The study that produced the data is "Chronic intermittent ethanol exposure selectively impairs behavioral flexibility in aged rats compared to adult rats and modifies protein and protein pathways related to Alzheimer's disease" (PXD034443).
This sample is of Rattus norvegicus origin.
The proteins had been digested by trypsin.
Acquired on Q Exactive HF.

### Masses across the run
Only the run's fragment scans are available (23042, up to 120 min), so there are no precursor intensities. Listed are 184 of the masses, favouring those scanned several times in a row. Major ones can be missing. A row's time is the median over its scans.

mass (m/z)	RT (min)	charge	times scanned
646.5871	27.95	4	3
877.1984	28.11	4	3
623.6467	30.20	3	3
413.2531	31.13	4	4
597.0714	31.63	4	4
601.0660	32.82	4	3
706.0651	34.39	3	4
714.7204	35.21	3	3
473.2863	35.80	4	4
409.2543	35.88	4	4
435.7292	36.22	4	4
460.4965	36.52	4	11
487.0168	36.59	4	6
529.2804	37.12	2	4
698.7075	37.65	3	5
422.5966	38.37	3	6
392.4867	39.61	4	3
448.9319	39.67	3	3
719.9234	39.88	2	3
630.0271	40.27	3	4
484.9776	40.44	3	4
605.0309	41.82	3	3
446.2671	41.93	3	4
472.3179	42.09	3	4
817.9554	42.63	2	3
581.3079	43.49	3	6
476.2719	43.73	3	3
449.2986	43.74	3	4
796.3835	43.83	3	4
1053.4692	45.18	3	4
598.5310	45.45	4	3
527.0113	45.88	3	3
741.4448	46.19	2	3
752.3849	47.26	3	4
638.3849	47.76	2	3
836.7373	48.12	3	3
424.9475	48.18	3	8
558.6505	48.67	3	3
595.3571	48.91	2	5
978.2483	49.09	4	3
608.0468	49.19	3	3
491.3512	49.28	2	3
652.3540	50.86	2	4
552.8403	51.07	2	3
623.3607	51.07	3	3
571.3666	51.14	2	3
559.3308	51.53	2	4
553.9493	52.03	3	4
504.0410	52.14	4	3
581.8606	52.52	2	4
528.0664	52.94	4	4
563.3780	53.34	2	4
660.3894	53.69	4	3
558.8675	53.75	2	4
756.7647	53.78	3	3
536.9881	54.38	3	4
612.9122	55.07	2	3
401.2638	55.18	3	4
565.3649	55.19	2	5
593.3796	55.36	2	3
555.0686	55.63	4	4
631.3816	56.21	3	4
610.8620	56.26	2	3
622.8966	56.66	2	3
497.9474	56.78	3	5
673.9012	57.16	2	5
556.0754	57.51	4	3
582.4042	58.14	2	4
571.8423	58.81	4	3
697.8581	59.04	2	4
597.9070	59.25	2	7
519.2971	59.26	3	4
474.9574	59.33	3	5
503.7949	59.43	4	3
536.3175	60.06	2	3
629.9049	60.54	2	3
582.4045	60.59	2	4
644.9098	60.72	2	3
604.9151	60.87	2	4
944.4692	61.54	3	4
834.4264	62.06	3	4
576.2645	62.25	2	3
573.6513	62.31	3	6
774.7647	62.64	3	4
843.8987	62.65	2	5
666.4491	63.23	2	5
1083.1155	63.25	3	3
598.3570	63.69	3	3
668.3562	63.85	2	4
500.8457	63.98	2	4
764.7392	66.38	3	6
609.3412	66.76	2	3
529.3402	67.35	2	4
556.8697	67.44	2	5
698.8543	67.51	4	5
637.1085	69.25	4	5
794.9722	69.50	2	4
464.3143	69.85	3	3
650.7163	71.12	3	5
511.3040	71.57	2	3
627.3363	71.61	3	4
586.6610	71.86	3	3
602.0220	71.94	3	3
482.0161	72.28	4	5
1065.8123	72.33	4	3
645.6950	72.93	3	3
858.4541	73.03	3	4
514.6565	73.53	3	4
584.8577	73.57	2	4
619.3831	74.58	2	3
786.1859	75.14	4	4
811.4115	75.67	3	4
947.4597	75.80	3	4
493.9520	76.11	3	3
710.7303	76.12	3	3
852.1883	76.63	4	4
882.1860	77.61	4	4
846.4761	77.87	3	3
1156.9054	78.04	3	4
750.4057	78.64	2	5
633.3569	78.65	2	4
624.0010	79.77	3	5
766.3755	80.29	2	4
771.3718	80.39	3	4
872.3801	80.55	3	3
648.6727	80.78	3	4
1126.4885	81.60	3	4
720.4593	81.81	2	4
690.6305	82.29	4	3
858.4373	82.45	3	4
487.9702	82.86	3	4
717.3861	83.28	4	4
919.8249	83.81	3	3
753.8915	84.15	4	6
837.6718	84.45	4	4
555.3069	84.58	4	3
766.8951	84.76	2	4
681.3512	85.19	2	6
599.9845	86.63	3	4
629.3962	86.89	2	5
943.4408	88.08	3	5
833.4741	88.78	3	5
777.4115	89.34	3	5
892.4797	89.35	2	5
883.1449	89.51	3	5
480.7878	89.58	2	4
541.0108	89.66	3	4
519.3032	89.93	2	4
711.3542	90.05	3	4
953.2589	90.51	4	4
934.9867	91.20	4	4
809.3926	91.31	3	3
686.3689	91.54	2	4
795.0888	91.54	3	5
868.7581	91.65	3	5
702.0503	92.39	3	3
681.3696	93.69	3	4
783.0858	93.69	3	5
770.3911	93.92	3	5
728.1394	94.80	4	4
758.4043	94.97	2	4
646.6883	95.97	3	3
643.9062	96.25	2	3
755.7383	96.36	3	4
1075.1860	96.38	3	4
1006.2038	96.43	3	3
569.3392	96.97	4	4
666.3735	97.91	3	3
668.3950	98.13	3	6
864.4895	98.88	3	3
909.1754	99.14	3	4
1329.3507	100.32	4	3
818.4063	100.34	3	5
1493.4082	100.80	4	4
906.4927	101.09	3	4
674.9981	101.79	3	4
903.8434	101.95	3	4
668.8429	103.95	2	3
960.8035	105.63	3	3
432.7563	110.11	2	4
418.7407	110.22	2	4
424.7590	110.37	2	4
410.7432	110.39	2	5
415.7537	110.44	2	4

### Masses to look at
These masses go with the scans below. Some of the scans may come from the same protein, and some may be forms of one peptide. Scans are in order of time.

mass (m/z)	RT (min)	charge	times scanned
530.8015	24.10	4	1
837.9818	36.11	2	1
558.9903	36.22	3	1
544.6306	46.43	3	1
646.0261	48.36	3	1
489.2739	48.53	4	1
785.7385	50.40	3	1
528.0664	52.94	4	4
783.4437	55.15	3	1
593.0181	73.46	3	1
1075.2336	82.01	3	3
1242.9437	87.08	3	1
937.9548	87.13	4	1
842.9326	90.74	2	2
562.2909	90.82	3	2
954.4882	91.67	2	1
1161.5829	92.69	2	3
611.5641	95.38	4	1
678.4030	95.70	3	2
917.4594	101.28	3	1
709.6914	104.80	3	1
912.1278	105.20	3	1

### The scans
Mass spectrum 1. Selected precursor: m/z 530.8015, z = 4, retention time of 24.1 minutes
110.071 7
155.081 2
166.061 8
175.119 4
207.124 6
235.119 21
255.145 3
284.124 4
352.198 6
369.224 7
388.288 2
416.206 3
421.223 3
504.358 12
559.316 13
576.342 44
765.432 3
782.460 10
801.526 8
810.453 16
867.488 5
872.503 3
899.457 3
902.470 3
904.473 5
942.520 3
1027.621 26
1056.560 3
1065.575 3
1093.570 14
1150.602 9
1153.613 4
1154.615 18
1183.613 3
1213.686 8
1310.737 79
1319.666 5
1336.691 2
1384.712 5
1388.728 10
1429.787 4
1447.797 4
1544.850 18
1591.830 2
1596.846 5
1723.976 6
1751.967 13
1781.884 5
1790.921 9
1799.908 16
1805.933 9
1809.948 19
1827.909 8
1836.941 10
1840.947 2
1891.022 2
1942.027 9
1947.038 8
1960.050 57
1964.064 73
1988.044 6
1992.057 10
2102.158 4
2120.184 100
Leading candidate: [TMTpro]-RDPHPGEPEK[TMTpro]PPR
Confidence: 99%
Source protein: Myelin expression factor 2 (Myef2, A0A0G2K402)
Assigned peaks: 110.071: imm H, 175.119: y1, 255.145: y2-NH3, 284.124: PGE internal, 352.198: y3-NH3, 369.224: y3, 559.316: b2-NH3, 576.342: b2, 782.460: a4, 801.526: y4, 810.453: b4, 867.488: b10-H2O²⁺, 942.520: PGEPEK[TMTpro] internal, 1027.621: y6, 1065.575: a7, 1093.570: b7, 1213.686: y8, 1310.737: y9, 1319.666: b9, 1429.787: y10-H2O, 1447.797: y10, 1544.850: y11, 1723.976: a10, 1751.967: b10, 2120.184: parent

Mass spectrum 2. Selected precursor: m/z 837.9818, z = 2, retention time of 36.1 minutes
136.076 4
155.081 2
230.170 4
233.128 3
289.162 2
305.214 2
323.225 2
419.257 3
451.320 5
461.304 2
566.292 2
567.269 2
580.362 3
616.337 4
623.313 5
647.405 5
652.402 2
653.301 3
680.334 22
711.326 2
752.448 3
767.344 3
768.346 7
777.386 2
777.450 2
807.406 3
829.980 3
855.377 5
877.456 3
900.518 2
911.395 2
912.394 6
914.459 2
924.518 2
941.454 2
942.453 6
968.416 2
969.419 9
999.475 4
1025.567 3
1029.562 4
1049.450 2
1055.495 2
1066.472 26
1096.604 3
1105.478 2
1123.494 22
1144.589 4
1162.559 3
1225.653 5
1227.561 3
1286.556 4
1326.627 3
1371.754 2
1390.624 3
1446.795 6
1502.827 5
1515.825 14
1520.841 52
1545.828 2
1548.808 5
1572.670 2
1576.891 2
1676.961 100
Leading candidate: VK[TMTpro]DEFTAEK[TMTpro]
Confidence: 60%
Source protein: Microtubule-associated protein 2 (Map2, P15146), if the peptide is right
Assigned peaks: 305.214: cleaved tag, 451.320: y1, 580.362: y2, 647.405: b3, 752.448: y4

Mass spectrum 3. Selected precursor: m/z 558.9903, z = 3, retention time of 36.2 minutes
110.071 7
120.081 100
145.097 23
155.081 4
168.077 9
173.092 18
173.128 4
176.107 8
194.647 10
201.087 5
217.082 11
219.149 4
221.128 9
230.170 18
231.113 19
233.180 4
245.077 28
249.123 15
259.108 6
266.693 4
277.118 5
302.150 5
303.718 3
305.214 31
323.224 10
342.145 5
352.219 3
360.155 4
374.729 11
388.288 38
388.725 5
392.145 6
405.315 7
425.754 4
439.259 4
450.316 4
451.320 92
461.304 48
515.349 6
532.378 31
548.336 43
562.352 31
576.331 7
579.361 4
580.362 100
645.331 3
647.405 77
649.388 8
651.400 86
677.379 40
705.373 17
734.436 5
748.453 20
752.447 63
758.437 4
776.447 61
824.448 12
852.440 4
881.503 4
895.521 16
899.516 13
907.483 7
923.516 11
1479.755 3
Leading candidate: VK[TMTpro]DEFTAEK[TMTpro]
Confidence: 99%
Source protein: Microtubule-associated protein 2 (Map2, P15146)
Assigned peaks: 120.081: imm F, 145.097: TA-CO internal, 155.081: TA-H2O internal, 173.092: TA internal, 201.087: AE internal, 217.082: DE-CO internal, 221.128: FT-CO internal, 231.113: FT-H2O internal, 245.077: DE internal, 249.123: FT internal, 259.108: EF-H2O internal, 266.693: b2²⁺, 277.118: EF internal, 305.214: cleaved tag, 388.725: b4²⁺, 392.145: DEF internal, 451.320: y1, 515.349: b2-NH3, 532.378: b2, 548.336: K[TMTpro]D internal, 562.352: y2-H2O, 580.362: y2, 647.405: b3, 651.400: y3, 677.379: K[TMTpro]DE internal, 734.436: y4-H2O, 748.453: a4, 752.447: y4, 758.437: b4-H2O, 776.447: b4, 824.448: K[TMTpro]DEF internal, 881.503: y5-H2O, 895.521: a5, 899.516: y5, 923.516: b5

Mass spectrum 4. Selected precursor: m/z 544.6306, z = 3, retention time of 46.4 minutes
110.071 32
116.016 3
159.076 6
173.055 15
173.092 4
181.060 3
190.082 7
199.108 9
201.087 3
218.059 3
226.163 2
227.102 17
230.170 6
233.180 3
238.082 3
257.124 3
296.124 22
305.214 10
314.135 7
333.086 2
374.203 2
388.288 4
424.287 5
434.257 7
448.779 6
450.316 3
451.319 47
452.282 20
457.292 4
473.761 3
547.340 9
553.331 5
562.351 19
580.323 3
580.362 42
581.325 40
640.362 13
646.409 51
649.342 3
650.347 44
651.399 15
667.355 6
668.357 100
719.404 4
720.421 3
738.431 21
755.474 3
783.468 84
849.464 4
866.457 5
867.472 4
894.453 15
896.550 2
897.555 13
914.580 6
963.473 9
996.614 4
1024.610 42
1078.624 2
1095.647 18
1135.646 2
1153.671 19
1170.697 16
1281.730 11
Leading candidate: [TMTpro]-FESPESAEK[TMTpro]
Confidence: 99%
Source protein: Myelin expression factor 2 (Myef2, A0A0G2K402)
Assigned peaks: 159.076: SA internal, 173.092: AE-CO internal, 199.108: PE-CO internal, 201.087: AE internal, 226.163: y1²⁺, 227.102: PE internal, 296.124: ESP-H2O internal, 305.214: cleaved tag, 314.135: ESP internal, 424.287: a1, 451.319: y1, 452.282: b1, 473.761: y6-H2O²⁺, 553.331: a2, 562.351: y2-H2O, 580.362: y2, 581.325: b2, 640.362: a3, 650.347: b3-H2O, 651.399: y3, 668.357: b3, 720.421: y4-H2O, 738.431: y4, 849.464: y5-H2O, 866.457: a5, 867.472: y5, 894.453: b5, 963.473: b6-H2O

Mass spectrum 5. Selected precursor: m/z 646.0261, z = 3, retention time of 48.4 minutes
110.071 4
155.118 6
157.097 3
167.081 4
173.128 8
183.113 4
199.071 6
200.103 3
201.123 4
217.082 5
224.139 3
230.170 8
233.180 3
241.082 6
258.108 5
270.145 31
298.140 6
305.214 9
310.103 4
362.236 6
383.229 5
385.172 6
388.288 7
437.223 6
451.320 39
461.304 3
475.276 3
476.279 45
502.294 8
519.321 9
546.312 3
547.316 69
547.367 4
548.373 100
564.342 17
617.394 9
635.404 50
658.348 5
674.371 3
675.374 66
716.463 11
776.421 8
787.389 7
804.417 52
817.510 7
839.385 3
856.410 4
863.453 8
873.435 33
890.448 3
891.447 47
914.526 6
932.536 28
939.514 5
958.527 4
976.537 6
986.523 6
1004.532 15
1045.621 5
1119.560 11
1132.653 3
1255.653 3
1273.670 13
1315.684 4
Leading candidate: [TMTpro]-GNAQESLDT[Dehydrated]VSPK[TMTpro]
Confidence: 70%
Source protein: Microtubule-associated protein 2 (Map2, P15146), if the peptide is right
Assigned peaks: 155.118: T[Dehydrated]V-CO internal, 173.128: SL-CO internal, 183.113: T[Dehydrated]V internal, 199.071: DT[Dehydrated] internal, 200.103: AQ internal, 201.123: SL internal, 217.082: ES internal, 258.108: QE internal, 270.145: T[Dehydrated]VS internal, 298.140: DT[Dehydrated]V internal, 305.214: cleaved tag, 362.236: b1, 385.172: DT[Dehydrated]VS internal, 451.320: y1, 476.279: b2, 519.321: a3, 547.316: b3, 548.373: y2, 617.394: y3-H2O, 635.404: y3, 658.348: b4-NH3, 675.374: b4, 716.463: y4-H2O, 776.421: a5, 787.389: b5-NH3, 804.417: b5, 817.510: y5, 863.453: a6, 873.435: b6-H2O, 891.447: b6, 914.526: y6-H2O, 932.536: y6, 976.537: a7, 986.523: b7-H2O, 1004.532: b7, 1045.621: y7, 1119.560: b8, 1132.653: y8

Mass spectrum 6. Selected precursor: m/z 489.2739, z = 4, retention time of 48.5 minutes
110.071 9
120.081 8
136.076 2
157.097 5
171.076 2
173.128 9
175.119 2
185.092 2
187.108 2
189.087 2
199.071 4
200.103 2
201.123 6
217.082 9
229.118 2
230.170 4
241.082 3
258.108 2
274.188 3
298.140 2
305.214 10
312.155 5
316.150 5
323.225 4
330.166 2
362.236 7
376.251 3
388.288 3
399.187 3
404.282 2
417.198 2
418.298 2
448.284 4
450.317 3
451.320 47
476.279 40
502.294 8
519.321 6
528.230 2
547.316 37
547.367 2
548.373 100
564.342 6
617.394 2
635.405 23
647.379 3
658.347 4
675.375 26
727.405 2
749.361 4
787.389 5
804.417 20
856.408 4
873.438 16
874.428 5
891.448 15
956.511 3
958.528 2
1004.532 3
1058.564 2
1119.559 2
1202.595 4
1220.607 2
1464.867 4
Leading candidate: [TMTpro]-GNAQESLDTVSPK[TMTpro]
Confidence: 99%
Source protein: Microtubule-associated protein 2 (Map2, P15146)
Assigned peaks: 157.097: SP-CO internal, 173.128: SL-CO internal, 185.092: SP internal, 187.108: VS internal, 189.087: ES-CO internal, 199.071: ES-H2O internal, 200.103: AQ internal, 201.123: SL internal, 217.082: ES internal, 229.118: LD internal, 258.108: QE internal, 298.140: SLD-H2O internal, 305.214: cleaved tag, 312.155: ESL-H2O internal, 316.150: SLD internal, 330.166: ESL internal, 362.236: b1, 417.198: SLDT internal, 448.284: a2, 451.320: y1, 476.279: b2, 519.321: a3, 547.316: b3, 548.373: y2, 617.394: y3-H2O, 635.405: y3, 647.379: a4, 658.347: b4-NH3, 675.375: b4, 787.389: b5-NH3, 804.417: b5, 873.438: b6-H2O, 874.428: b6-NH3, 891.448: b6, 1004.532: b7, 1119.559: b8, 1202.595: b9-H2O, 1220.607: b9

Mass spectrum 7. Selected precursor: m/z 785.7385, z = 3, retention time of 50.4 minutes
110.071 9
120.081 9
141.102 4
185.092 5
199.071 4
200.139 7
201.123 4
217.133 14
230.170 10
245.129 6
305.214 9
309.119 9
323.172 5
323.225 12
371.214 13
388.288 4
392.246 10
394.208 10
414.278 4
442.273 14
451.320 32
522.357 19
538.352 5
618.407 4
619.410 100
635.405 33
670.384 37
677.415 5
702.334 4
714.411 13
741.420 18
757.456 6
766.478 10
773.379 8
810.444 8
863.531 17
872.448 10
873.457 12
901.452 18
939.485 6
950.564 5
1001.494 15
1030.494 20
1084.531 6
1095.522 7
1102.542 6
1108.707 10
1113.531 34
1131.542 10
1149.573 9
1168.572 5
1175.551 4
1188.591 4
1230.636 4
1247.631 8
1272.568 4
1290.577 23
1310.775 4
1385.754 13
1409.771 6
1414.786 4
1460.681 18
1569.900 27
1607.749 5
Leading candidate: VTGGQTTQVETSSESPFPAK[TMTpro]
Confidence: 99%
Source protein: Microtubule-associated protein 2 (Map2, P15146)
Assigned peaks: 120.081: imm F, 201.123: b2, 305.214: cleaved tag, 451.320: y1, 522.357: y2, 619.410: y3, 766.478: y4, 773.379: b8, 863.531: y5, 872.448: b9, 950.564: y6, 1001.494: b10, 1084.531: b11-H2O, 1102.542: b11

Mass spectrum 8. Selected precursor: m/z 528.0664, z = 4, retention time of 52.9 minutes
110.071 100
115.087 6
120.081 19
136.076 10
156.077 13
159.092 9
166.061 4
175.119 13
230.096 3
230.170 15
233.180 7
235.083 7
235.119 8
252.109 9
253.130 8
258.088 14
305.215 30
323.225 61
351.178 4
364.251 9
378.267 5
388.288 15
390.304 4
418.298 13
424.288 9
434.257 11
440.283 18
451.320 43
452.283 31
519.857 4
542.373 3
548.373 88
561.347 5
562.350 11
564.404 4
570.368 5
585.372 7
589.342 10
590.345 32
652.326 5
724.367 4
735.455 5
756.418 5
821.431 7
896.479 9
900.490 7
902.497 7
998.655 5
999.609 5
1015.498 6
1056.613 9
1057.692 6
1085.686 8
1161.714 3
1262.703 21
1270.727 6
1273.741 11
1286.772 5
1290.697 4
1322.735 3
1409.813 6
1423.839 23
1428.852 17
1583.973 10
Leading candidate: unidentified

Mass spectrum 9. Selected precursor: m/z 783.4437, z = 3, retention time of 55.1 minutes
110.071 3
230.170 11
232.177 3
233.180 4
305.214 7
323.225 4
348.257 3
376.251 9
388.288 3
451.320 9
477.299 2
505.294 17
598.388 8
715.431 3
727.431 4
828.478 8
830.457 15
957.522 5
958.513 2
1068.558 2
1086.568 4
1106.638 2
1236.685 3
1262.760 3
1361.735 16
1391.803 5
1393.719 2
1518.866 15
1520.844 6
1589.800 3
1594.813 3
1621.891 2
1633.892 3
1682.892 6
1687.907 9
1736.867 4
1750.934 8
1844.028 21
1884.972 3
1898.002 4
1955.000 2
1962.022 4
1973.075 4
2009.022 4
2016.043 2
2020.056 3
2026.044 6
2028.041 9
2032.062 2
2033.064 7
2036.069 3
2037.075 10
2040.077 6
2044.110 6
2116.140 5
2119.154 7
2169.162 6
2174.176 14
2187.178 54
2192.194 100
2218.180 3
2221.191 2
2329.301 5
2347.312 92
Leading candidate: [TMTpro]-AEPLDK[TMTpro]EETEFK[TMTpro]
Confidence: 99%
Source protein: Microtubule-associated protein 2 (Map2, P15146)
Assigned peaks: 305.214: cleaved tag, 348.257: a1, 376.251: b1, 451.320: y1, 477.299: a2, 505.294: b2, 598.388: y2, 715.431: b4, 727.431: y3, 828.478: y4, 830.457: b5, 957.522: y5, 1068.558: y6-H2O, 1086.568: y6, 1262.760: b6, 1391.803: b7, 1518.866: y7, 1520.844: b8, 1621.891: b9, 1633.892: y8, 1750.934: b10, 1844.028: y10, 1898.002: b11, 1973.075: y11

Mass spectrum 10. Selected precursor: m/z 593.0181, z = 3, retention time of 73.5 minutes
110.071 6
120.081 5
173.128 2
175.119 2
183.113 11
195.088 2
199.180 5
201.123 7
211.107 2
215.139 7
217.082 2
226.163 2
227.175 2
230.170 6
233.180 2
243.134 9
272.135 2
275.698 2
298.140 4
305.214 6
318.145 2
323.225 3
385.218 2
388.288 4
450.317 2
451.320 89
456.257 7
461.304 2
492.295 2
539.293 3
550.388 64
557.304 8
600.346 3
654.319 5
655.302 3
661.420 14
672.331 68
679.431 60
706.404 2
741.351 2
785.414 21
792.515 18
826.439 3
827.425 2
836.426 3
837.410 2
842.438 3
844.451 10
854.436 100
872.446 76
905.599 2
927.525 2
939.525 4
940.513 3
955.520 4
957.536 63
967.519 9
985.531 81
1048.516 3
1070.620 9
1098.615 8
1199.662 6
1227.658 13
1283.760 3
Leading candidate: RDLATDLSLIEVK[TMTpro]
Confidence: 99%
Source protein: Microtubule-associated protein 2 (Map2, P15146)
Assigned peaks: 173.128: LS-CO internal, 183.113: LS-H2O internal, 199.180: LI-CO internal, 201.123: LS internal, 215.139: IE-CO internal, 217.082: TD internal, 226.163: y1²⁺, 227.175: LI internal, 243.134: IE internal, 272.135: b2, 275.698: y2²⁺, 305.214: cleaved tag, 385.218: b3, 451.320: y1, 456.257: b4, 539.293: b5-H2O, 550.388: y2, 557.304: b5, 654.319: b6-H2O, 655.302: b6-NH3, 661.420: y3-H2O, 672.331: b6, 679.431: y3, 785.414: b7, 792.515: y4, 844.451: a8, 854.436: b8-H2O, 872.446: b8, 905.599: y5, 957.536: a9, 967.519: b9-H2O, 985.531: b9, 1070.620: a10, 1098.615: b10, 1199.662: a11, 1227.658: b11

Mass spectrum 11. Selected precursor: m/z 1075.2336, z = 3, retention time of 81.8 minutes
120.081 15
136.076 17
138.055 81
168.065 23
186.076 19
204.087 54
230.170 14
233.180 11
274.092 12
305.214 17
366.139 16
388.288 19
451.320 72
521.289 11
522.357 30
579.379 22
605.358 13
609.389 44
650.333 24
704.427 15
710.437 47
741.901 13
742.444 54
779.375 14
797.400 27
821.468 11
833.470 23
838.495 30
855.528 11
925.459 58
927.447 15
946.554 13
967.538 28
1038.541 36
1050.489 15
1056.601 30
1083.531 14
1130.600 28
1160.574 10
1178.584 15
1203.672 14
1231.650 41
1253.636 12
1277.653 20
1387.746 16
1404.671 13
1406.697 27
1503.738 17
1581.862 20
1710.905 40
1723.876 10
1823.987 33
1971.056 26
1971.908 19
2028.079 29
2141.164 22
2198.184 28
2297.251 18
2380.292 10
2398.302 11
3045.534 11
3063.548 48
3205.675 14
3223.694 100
Leading candidate: ESEEVGDK[TMTpro]VELFGLGVTYEQTSAK[TMTpro]
Confidence: 99%
Source protein: Microtubule-associated protein 2 (Map2, P15146)
Assigned peaks: 120.081: imm F, 136.076: imm Y, 305.214: cleaved tag, 451.320: y1, 522.357: y2, 605.358: GDK[TMTpro] internal, 609.389: y3, 704.427: VGDK[TMTpro] internal, 710.437: y4, 821.468: y5-NH3, 838.495: y5, 967.538: y6, 1038.541: b17-H2O²⁺, 1130.600: y7, 1160.574: b8-H2O, 1178.584: b8, 1231.650: y8, 1277.653: b9, 1387.746: y10, 1406.697: b10, 1723.876: b13, 3223.694: parent

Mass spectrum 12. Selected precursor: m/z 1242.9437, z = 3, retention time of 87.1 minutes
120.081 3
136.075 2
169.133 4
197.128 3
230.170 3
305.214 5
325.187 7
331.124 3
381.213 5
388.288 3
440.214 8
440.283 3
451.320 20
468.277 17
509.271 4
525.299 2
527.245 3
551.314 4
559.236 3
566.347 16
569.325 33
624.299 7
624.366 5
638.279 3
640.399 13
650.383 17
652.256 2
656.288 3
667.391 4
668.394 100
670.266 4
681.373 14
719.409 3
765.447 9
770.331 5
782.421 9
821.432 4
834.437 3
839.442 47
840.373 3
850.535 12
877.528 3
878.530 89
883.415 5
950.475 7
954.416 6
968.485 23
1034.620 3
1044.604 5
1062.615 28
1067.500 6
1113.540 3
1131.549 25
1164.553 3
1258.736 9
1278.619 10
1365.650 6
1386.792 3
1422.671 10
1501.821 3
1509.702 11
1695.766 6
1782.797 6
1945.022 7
Leading candidate: [TMTpro]-YTVPLPSPVQDSENLSGESGSFYEGTDDK[TMTpro]
Confidence: 99%
Source protein: Microtubule-associated protein 2 (Map2, P15146)
Assigned peaks: 120.081: imm F, 136.075: imm Y, 169.133: VP-CO internal, 197.128: VP internal, 305.214: cleaved tag, 325.187: PVQ internal, 331.124: QDS internal, 381.213: PSPV internal, 440.214: PVQD internal, 440.283: a1, 451.320: y1, 468.277: b1, 509.271: PSPVQ internal, 527.245: PVQDS internal, 551.314: b2-H2O, 566.347: y2, 569.325: b2, 624.299: PSPVQD internal, 640.399: a3, 650.383: b3-H2O, 656.288: PVQDSE internal, 668.394: b3, 681.373: y3, 765.447: b4, 782.421: y4, 821.432: y5-H2O, 839.442: y5, 850.535: a5, 878.530: b5, 950.475: y6-H2O, 968.485: y6, 1034.620: a7, 1044.604: b7-H2O, 1062.615: b7, 1113.540: y7-H2O, 1131.549: y7, 1258.736: b9, 1278.619: y8, 1365.650: y9, 1386.792: b10, 1422.671: y10, 1501.821: b11, 1509.702: y11, 1695.766: y13, 1782.797: y14, 1945.022: b15

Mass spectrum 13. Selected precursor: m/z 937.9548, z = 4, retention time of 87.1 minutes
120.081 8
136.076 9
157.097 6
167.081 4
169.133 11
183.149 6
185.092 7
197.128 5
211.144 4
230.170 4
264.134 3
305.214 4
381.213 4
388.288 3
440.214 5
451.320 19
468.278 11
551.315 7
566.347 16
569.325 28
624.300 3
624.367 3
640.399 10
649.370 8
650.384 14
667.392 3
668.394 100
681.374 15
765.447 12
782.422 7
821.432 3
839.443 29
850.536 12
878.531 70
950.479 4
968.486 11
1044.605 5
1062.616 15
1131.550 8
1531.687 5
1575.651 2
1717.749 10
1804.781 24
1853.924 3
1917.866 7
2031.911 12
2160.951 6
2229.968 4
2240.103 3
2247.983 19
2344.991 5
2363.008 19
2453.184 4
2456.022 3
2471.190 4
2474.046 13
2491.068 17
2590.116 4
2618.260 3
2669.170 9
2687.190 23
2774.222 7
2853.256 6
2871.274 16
Against scan 12, this peptide measures about 21.98 Da heavier. The peaks in common include that scan's b7, y1, y2, y3, y4, y5, y6 and y7. Moved by the same mass: scan 12's y13 to 1717.749, y14 to 1804.781.
Leading candidate: [TMTpro]-YTVPLPSPVQDSENLSGESGSFYEGTDDK[TMTpro], carrying a sodium ion in place of a proton (+21.982 Da) at an undetermined site
Confidence: 90%
Source protein: Microtubule-associated protein 2 (Map2, P15146)
Assigned peaks: 120.081: imm F, 136.076: imm Y, 157.097: PS-CO internal, 167.081: PS-H2O internal, 169.133: VP-CO internal, 183.149: PL-CO internal, 185.092: PS internal, 197.128: VP internal, 211.144: PL internal, 305.214: cleaved tag, 381.213: PSPV internal, 440.214: PVQD internal, 451.320: y1, 468.278: b1, 551.315: b2-H2O, 566.347: y2, 569.325: b2, 624.300: PSPVQD internal, 640.399: a3, 650.384: b3-H2O, 668.394: b3, 681.374: y3, 765.447: b4, 782.422: y4, 821.432: y5-H2O, 839.443: y5, 850.536: a5, 878.531: b5, 950.479: y6-H2O, 968.486: y6, 1044.605: b7-H2O, 1062.616: b7, 1131.550: y7, 1717.749: y13, 1804.781: y14, 1917.866: y15, 2031.911: y16, 2160.951: y17, 2229.968: y18-H2O, 2240.103: b18, 2247.983: y18, 2344.991: y19-H2O, 2363.008: y19, 2453.184: b21-H2O, 2471.190: b21, 2474.046: y20-NH3, 2491.068: y20, 2590.116: y21, 2618.260: b22, 2669.170: y22-H2O, 2687.190: y22, 2774.222: y23, 2853.256: y24-H2O, 2871.274: y24

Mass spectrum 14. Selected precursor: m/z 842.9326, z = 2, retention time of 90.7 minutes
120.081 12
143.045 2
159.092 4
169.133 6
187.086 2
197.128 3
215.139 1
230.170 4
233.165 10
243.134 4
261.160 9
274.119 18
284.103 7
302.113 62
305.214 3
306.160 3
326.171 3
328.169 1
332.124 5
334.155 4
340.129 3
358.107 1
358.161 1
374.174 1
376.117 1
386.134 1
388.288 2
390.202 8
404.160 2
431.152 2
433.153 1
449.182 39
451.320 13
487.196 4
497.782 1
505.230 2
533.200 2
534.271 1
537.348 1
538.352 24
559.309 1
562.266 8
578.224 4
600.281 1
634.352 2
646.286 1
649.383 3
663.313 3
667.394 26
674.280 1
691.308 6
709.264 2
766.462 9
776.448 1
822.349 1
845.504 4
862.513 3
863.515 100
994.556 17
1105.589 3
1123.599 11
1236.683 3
Leading candidate: DWFIEMPVESK[TMTpro]
Confidence: 99%
Source protein: Microtubule-associated protein 2 (Map2, P15146)
Assigned peaks: 120.081: imm F, 159.092: imm W, 169.133: PV-CO internal, 197.128: PV internal, 215.139: IE-CO internal, 233.165: FI-CO internal, 243.134: IE internal, 261.160: FI internal, 274.119: a2, 284.103: b2-H2O, 302.113: b2, 305.214: cleaved tag, 306.160: WF-CO internal, 326.171: PVE internal, 328.169: MPV internal, 334.155: WF internal, 374.174: IEM internal, 390.202: FIE internal, 449.182: b3, 451.320: y1, 497.782: y6²⁺, 534.271: a4, 538.352: y2, 562.266: b4, 649.383: y3-H2O, 663.313: a5, 667.394: y3, 691.308: b5, 766.462: y4, 822.349: b6, 845.504: y5-H2O, 863.515: y5, 994.556: y6, 1105.589: y7-H2O, 1123.599: y7, 1236.683: y8

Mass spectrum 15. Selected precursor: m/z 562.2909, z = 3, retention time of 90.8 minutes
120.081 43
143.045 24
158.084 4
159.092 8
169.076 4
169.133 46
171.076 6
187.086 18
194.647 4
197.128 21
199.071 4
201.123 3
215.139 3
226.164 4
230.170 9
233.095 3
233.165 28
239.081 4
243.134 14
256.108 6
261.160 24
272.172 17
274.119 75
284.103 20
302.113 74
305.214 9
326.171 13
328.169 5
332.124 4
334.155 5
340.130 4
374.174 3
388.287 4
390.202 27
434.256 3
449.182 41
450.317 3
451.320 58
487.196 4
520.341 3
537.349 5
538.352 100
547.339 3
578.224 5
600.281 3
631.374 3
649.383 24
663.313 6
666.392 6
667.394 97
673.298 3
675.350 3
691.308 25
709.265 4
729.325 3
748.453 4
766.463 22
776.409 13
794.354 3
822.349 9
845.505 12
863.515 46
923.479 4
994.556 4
Same neutral mass as scan 14, at another charge and at about the same time. The peaks in common include scan 14's b5, b6, y1, y2, y3, y4, y5 and y6.
Leading candidate: DWFIEMPVESK[TMTpro]
Confidence: 99%
Source protein: Microtubule-associated protein 2 (Map2, P15146)
Assigned peaks: 120.081: imm F, 159.092: imm W, 169.133: PV-CO internal, 197.128: PV internal, 215.139: IE-CO internal, 226.164: y1²⁺, 233.165: FI-CO internal, 243.134: IE internal, 261.160: FI internal, 274.119: a2, 284.103: b2-H2O, 302.113: b2, 305.214: cleaved tag, 326.171: PVE internal, 328.169: MPV internal, 334.155: WF internal, 374.174: IEM internal, 390.202: FIE internal, 449.182: b3, 451.320: y1, 520.341: y2-H2O, 538.352: y2, 649.383: y3-H2O, 663.313: a5, 667.394: y3, 673.298: b5-H2O, 691.308: b5, 748.453: y4-H2O, 766.463: y4, 776.409: y10-H2O²⁺, 794.354: a6, 822.349: b6, 845.505: y5-H2O, 863.515: y5, 994.556: y6

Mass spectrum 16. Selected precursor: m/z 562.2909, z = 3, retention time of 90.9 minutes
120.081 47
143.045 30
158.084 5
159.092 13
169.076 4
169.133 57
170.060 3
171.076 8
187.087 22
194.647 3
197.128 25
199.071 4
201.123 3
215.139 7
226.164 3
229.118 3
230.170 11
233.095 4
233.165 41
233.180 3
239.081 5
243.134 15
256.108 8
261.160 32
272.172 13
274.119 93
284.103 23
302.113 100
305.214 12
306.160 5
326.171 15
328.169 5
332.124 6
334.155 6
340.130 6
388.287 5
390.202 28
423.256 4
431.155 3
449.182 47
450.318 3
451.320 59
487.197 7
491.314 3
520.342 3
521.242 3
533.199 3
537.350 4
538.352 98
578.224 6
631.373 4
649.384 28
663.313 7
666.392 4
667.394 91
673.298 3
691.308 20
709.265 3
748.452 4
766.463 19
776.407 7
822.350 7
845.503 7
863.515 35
The same precursor as scan 15 and at about the same time. Shared peaks include scan 15's b5, b6, y1, y1²⁺, y2, y3, y4 and y5.
Leading candidate: DWFIEMPVESK[TMTpro]
Confidence: 99%
Source protein: Microtubule-associated protein 2 (Map2, P15146)
Assigned peaks: 120.081: imm F, 159.092: imm W, 169.133: PV-CO internal, 197.128: PV internal, 201.123: VE-CO internal, 215.139: IE-CO internal, 226.164: y1²⁺, 229.118: VE internal, 233.165: FI-CO internal, 243.134: IE internal, 261.160: FI internal, 274.119: a2, 284.103: b2-H2O, 302.113: b2, 305.214: cleaved tag, 306.160: WF-CO internal, 326.171: PVE internal, 328.169: MPV internal, 334.155: WF internal, 390.202: FIE internal, 423.256: y5-H2O²⁺, 449.182: b3, 451.320: y1, 520.342: y2-H2O, 521.242: FIEM internal, 538.352: y2, 649.384: y3-H2O, 663.313: a5, 667.394: y3, 673.298: b5-H2O, 691.308: b5, 748.452: y4-H2O, 766.463: y4, 776.407: y10-H2O²⁺, 822.350: b6, 845.503: y5-H2O, 863.515: y5

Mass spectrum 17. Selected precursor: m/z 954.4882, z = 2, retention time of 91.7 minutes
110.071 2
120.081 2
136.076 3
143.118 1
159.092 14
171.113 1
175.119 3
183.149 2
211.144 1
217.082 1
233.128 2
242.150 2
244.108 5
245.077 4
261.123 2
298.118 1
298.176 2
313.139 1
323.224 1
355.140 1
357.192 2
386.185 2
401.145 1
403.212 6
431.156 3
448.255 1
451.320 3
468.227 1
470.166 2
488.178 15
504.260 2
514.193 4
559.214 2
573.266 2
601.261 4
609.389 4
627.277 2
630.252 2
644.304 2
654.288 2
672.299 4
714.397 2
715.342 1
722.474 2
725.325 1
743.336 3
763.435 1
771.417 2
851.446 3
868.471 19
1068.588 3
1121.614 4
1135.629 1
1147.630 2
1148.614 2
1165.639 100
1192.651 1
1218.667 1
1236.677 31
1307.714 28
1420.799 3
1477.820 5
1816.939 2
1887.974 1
Leading candidate: DEWGLAAPISPGPLTPMR
Confidence: 99%
Source protein: Microtubule-associated protein 2 (Map2, P15146)
Assigned peaks: 143.118: GL-CO internal, 159.092: imm W, 171.113: GL internal, 175.119: y1, 183.149: PI-CO internal, 211.144: PI internal, 217.082: a2, 242.150: GLA internal, 244.108: WG internal, 245.077: b2, 298.176: PIS internal, 357.192: WGL internal, 386.185: y3-NH3, 403.212: y3, 431.156: b3, 470.166: b4-H2O, 488.178: b4, 504.260: y4, 573.266: a5, 601.261: b5, 644.304: a6, 654.288: b6-H2O, 672.299: b6, 714.397: y6, 715.342: a7, 725.325: b7-H2O, 743.336: b7, 771.417: y7, 851.446: y8-NH3, 868.471: y8, 1068.588: y10, 1147.630: y11-H2O, 1148.614: y11-NH3, 1165.639: y11, 1218.667: y12-H2O, 1236.677: y12, 1307.714: y13, 1420.799: y14, 1477.820: y15

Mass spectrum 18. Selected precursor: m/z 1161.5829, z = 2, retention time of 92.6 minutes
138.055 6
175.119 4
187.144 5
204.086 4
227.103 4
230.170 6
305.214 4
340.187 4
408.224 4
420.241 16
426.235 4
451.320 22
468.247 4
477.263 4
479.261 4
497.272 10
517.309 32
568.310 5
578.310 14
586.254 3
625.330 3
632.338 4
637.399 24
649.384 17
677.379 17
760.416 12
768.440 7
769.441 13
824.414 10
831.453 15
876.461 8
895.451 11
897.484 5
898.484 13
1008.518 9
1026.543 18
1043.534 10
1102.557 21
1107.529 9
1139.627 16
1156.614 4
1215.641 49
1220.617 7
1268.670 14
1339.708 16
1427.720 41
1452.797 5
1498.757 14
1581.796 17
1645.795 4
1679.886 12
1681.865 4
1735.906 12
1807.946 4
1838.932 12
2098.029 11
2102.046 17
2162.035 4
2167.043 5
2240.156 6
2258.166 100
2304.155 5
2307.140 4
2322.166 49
Leading candidate: [TMTpro]-N[Deamidated]GTVM[Oxidation]APDLPEMLDLAGTR
Confidence: 99%
Source protein: Microtubule-associated protein 2 (Map2, P15146)
Assigned peaks: 175.119: y1, 305.214: cleaved tag, 340.187: LPE internal, 420.241: b1, 477.263: b2, 517.309: y5, 578.310: b3, 586.254: PEMLD internal, 632.338: y6, 649.384: a4, 677.379: b4, 760.416: b5-CH4SO, 824.414: b5, 831.453: b6-CH4SO, 876.461: y8, 895.451: b6, 1043.534: b8-CH4SO, 1102.557: y10, 1107.529: b8, 1156.614: b9-CH4SO, 1215.641: y11, 1220.617: b9, 1427.720: y13, 1498.757: y14, 1581.796: y15-CH4SO, 1645.795: y15, 1838.932: y18-CH4SO, 2322.166: parent

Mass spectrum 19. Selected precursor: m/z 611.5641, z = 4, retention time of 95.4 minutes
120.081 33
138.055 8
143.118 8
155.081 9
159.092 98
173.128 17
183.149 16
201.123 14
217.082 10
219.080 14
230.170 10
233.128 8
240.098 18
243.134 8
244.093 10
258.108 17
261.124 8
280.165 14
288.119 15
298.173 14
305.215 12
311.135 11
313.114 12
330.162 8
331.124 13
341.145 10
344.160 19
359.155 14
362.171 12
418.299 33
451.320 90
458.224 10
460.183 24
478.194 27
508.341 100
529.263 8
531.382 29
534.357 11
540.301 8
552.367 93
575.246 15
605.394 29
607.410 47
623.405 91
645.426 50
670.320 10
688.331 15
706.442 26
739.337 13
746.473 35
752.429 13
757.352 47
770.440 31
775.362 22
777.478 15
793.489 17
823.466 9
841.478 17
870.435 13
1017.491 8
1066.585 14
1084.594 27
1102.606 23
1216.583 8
Leading candidate: QDSFPISLEQAVTDAAM[Oxidation]ATK[TMTpro]
Confidence: 99%
Source protein: Microtubule-associated protein 2 (Map2, P15146)
Assigned peaks: 120.081: imm F, 173.128: IS-CO internal, 201.123: IS internal, 217.082: TD internal, 219.080: AM[Oxidation] internal, 240.098: EQ-H2O internal, 243.134: LE internal, 244.093: b2, 258.108: EQ internal, 280.165: PIS-H2O internal, 288.119: TDA internal, 298.173: PIS internal, 305.215: cleaved tag, 313.114: b3-H2O, 331.124: b3, 359.155: TDAA internal, 451.320: y1, 458.224: SLEQ internal, 460.183: b4-H2O, 478.194: b4, 534.357: y2-H2O, 540.301: PISLE internal, 552.367: y2, 575.246: b5, 605.394: y3-H2O, 623.405: y3, 670.320: b6-H2O, 688.331: b6, 706.442: y4-CH4SO, 752.429: y4-H2O, 757.352: b7-H2O, 770.440: y4, 775.362: b7, 777.478: y5-CH4SO, 823.466: y5-H2O, 841.478: y5, 870.435: b8-H2O, 1017.491: b9, 1216.583: b11

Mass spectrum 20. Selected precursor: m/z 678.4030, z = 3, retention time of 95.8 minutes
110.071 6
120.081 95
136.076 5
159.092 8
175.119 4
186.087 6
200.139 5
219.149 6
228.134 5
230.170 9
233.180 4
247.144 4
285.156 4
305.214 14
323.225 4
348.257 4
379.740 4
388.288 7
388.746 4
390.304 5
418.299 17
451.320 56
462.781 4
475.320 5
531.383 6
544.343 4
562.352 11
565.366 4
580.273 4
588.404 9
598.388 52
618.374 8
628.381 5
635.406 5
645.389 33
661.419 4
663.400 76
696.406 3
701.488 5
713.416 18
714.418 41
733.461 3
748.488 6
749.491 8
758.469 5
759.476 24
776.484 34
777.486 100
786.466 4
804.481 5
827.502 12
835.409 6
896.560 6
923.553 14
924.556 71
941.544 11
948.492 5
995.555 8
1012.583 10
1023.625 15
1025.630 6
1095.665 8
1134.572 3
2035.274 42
Leading candidate: [TMTpro]-LGSTIFVANLDFK[TMTpro]
Confidence: 99%
Source protein: Myelin expression factor 2 (Myef2, A0A0G2K402)
Assigned peaks: 120.081: imm F, 186.087: AN internal, 200.139: NL-CO internal, 219.149: FV-CO internal, 228.134: NL internal, 247.144: FV internal, 285.156: VAN internal, 305.214: cleaved tag, 390.304: a1, 418.299: b1, 451.320: y1, 475.320: b2, 544.343: b3-H2O, 562.352: b3, 598.388: y2, 635.406: a4, 645.389: b4-H2O, 663.400: b4, 713.416: y3, 748.488: a5, 758.469: b5-H2O, 776.484: b5, 923.553: b6

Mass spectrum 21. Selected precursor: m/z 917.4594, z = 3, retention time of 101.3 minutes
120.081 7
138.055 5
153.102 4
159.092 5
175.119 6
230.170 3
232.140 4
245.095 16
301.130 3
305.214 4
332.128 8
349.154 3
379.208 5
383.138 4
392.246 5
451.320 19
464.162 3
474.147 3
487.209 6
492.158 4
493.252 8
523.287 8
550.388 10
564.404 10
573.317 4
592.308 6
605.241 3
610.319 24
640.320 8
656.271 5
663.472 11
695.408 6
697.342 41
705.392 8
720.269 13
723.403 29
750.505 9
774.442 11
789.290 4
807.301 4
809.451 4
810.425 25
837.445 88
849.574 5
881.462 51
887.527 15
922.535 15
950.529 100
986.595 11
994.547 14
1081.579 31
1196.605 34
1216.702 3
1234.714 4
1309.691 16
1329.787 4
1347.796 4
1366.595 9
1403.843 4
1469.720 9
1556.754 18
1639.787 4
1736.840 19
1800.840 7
Leading candidate: [TMTpro]-SMSINLPM[Oxidation]SC[Carbamidomethyl]LDSIALGFNFGR
Confidence: 99%
Source protein: Microtubule-associated protein 2 (Map2, P15146)
Assigned peaks: 120.081: imm F, 175.119: y1, 232.140: y2, 245.095: PM[Oxidation] internal, 305.214: cleaved tag, 332.128: PM[Oxidation]S internal, 379.208: y3, 392.246: b1, 492.158: PM[Oxidation]SC[Carbamidomethyl] internal, 493.252: y4, 523.287: b2, 592.308: b3-H2O, 605.241: PM[Oxidation]SC[Carbamidomethyl]L internal, 610.319: b3, 640.320: y5, 695.408: a4, 697.342: y6, 705.392: b4-H2O, 720.269: PM[Oxidation]SC[Carbamidomethyl]LD internal, 723.403: b4, 809.451: a5, 810.425: y7, 837.445: b5, 881.462: y8, 922.535: a6, 950.529: b6, 994.547: y9, 1081.579: y10, 1196.605: y11, 1309.691: y12, 1469.720: y13, 1556.754: y14, 1639.787: y15-CH4SO, 1736.840: y16-CH4SO, 1800.840: y16

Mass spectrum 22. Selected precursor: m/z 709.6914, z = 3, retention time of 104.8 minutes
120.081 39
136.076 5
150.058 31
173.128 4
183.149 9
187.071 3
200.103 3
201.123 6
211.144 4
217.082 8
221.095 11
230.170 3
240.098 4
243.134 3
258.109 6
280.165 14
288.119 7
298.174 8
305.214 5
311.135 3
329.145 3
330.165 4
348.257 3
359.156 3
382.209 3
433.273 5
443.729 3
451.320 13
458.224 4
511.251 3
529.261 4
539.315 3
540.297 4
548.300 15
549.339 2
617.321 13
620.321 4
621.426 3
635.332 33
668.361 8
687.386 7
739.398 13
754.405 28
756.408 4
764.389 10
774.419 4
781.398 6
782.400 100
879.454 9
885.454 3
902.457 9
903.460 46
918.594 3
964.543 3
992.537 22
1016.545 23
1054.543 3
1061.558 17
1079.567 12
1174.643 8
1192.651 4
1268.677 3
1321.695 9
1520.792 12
Leading candidate: [TMTpro]-QDSFPISLEQAVTDAAM
Confidence: 99%
Source protein: Microtubule-associated protein 2 (Map2, P15146)
Assigned peaks: 120.081: imm F, 150.058: y1, 173.128: IS-CO internal, 183.149: PI-CO internal, 187.071: DA internal, 200.103: QA internal, 201.123: IS internal, 211.144: PI internal, 217.082: TD internal, 221.095: y2, 240.098: EQ-H2O internal, 243.134: LE internal, 258.109: EQ internal, 280.165: PIS-H2O internal, 288.119: TDA internal, 298.174: PIS internal, 305.214: cleaved tag, 311.135: EQA-H2O internal, 329.145: EQA internal, 330.165: SLE internal, 359.156: TDAA internal, 433.273: b1, 458.224: SLEQ internal, 548.300: b2, 617.321: b3-H2O, 635.332: b3, 668.361: PISLEQ internal, 754.405: a4, 764.389: b4-H2O, 782.400: b4, 879.454: b5, 964.543: a6, 992.537: b6, 1061.558: b7-H2O, 1079.567: b7, 1174.643: b8-H2O, 1192.651: b8, 1321.695: b9, 1520.792: b11

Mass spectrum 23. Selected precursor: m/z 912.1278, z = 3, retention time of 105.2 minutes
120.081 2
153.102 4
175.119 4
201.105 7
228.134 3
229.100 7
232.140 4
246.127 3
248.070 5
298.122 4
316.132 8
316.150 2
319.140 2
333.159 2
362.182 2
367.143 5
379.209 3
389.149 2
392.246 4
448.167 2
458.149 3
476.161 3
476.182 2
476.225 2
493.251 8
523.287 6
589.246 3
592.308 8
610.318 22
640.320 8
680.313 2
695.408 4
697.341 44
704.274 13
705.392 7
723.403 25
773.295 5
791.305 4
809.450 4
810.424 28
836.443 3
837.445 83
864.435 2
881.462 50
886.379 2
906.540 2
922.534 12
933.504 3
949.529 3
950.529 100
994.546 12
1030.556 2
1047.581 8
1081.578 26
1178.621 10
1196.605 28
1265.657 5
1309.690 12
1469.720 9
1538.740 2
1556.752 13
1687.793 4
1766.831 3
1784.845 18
Against scan 21, this peptide measures about 15.99 Da lighter. Shared peaks include scan 21's y7, y8, y9, y10, y11, y12, y13 and y14. Moved by the same mass: scan 21's y16 to 1784.845.
Leading candidate: [TMTpro]-SMSINLPMSC[Carbamidomethyl]LDSIALGFNFGR
Confidence: 99%
Source protein: Microtubule-associated protein 2 (Map2, P15146)
Assigned peaks: 120.081: imm F, 175.119: y1, 201.105: PM-CO internal, 228.134: IN internal, 229.100: PM internal, 232.140: y2, 248.070: SC[Carbamidomethyl] internal, 298.122: PMS-H2O internal, 316.132: PMS internal, 316.150: LDS internal, 319.140: GFN internal, 362.182: y3-NH3, 379.209: y3, 389.149: C[Carbamidomethyl]LD internal, 392.246: b1, 476.161: PMSC[Carbamidomethyl] internal, 476.182: SC[Carbamidomethyl]LD internal, 476.225: y4-NH3, 493.251: y4, 523.287: b2, 589.246: PMSC[Carbamidomethyl]L internal, 592.308: b3-H2O, 610.318: b3, 640.320: y5, 680.313: y6-NH3, 695.408: a4, 697.341: y6, 704.274: PMSC[Carbamidomethyl]LD internal, 705.392: b4-H2O, 723.403: b4, 809.450: a5, 810.424: y7, 837.445: b5, 864.435: y8-NH3, 881.462: y8, 922.534: a6, 933.504: b6-NH3, 950.529: b6, 994.546: y9, 1030.556: b7-NH3, 1047.581: b7, 1081.578: y10, 1178.621: b8, 1196.605: y11, 1265.657: b9, 1309.690: y12, 1469.720: y13, 1556.752: y14, 1687.793: y15, 1766.831: y16-H2O, 1784.845: y16

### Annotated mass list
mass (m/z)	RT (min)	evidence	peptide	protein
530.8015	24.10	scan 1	[TMTpro]-RDPHPGEPEK[TMTpro]PPR	Myef2
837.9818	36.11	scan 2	VK[TMTpro]DEFTAEK[TMTpro] (uncertain)	Map2, if the peptide is right
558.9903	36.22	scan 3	VK[TMTpro]DEFTAEK[TMTpro]	Map2
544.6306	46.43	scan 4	[TMTpro]-FESPESAEK[TMTpro]	Myef2
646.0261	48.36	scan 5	[TMTpro]-GNAQESLDT[Dehydrated]VSPK[TMTpro] (uncertain)	Map2, if the peptide is right
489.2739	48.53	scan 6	[TMTpro]-GNAQESLDTVSPK[TMTpro]	Map2
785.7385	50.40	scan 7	VTGGQTTQVETSSESPFPAK[TMTpro]	Map2
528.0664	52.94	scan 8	not assigned	-
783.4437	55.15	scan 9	[TMTpro]-AEPLDK[TMTpro]EETEFK[TMTpro]	Map2
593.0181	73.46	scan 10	RDLATDLSLIEVK[TMTpro]	Map2
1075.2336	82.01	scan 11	ESEEVGDK[TMTpro]VELFGLGVTYEQTSAK[TMTpro]	Map2
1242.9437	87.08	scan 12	[TMTpro]-YTVPLPSPVQDSENLSGESGSFYEGTDDK[TMTpro]	Map2
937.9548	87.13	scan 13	[TMTpro]-YTVPLPSPVQDSENLSGESGSFYEGTDDK[TMTpro] with a sodium ion in place of a proton (+21.982 Da) (unlocalised)	Map2
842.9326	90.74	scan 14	DWFIEMPVESK[TMTpro]	Map2
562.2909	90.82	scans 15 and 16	DWFIEMPVESK[TMTpro]	Map2
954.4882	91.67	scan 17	DEWGLAAPISPGPLTPMR	Map2
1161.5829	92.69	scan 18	[TMTpro]-N[Deamidated]GTVM[Oxidation]APDLPEMLDLAGTR	Map2
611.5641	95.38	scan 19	QDSFPISLEQAVTDAAM[Oxidation]ATK[TMTpro]	Map2
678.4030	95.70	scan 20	[TMTpro]-LGSTIFVANLDFK[TMTpro]	Myef2
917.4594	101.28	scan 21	[TMTpro]-SMSINLPM[Oxidation]SC[Carbamidomethyl]LDSIALGFNFGR	Map2
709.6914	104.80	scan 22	[TMTpro]-QDSFPISLEQAVTDAAM	Map2
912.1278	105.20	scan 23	[TMTpro]-SMSINLPMSC[Carbamidomethyl]LDSIALGFNFGR	Map2

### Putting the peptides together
- Scans 1, 4 and 20: 3 peptides of Myelin expression factor 2 (Myef2, A0A0G2K402). These scans cover residues 25-37, 222-234 and 560-568 of its 591 residues.
- Scans 3, 6, 7, 9, 10, 11, 12, 13, 14, 15, 16, 17, 18, 19, 21, 22 and 23: 13 peptides of Microtubule-associated protein 2 (Map2, P15146). These scans cover residues 172-183, 264-274, 276-293, 496-515, 600-612, 702-723, 778-797, 802-820, 878-906, 909-921, 928-936 and 982-1005 of its 1861 residues. Scans 2 and 5 may belong here too.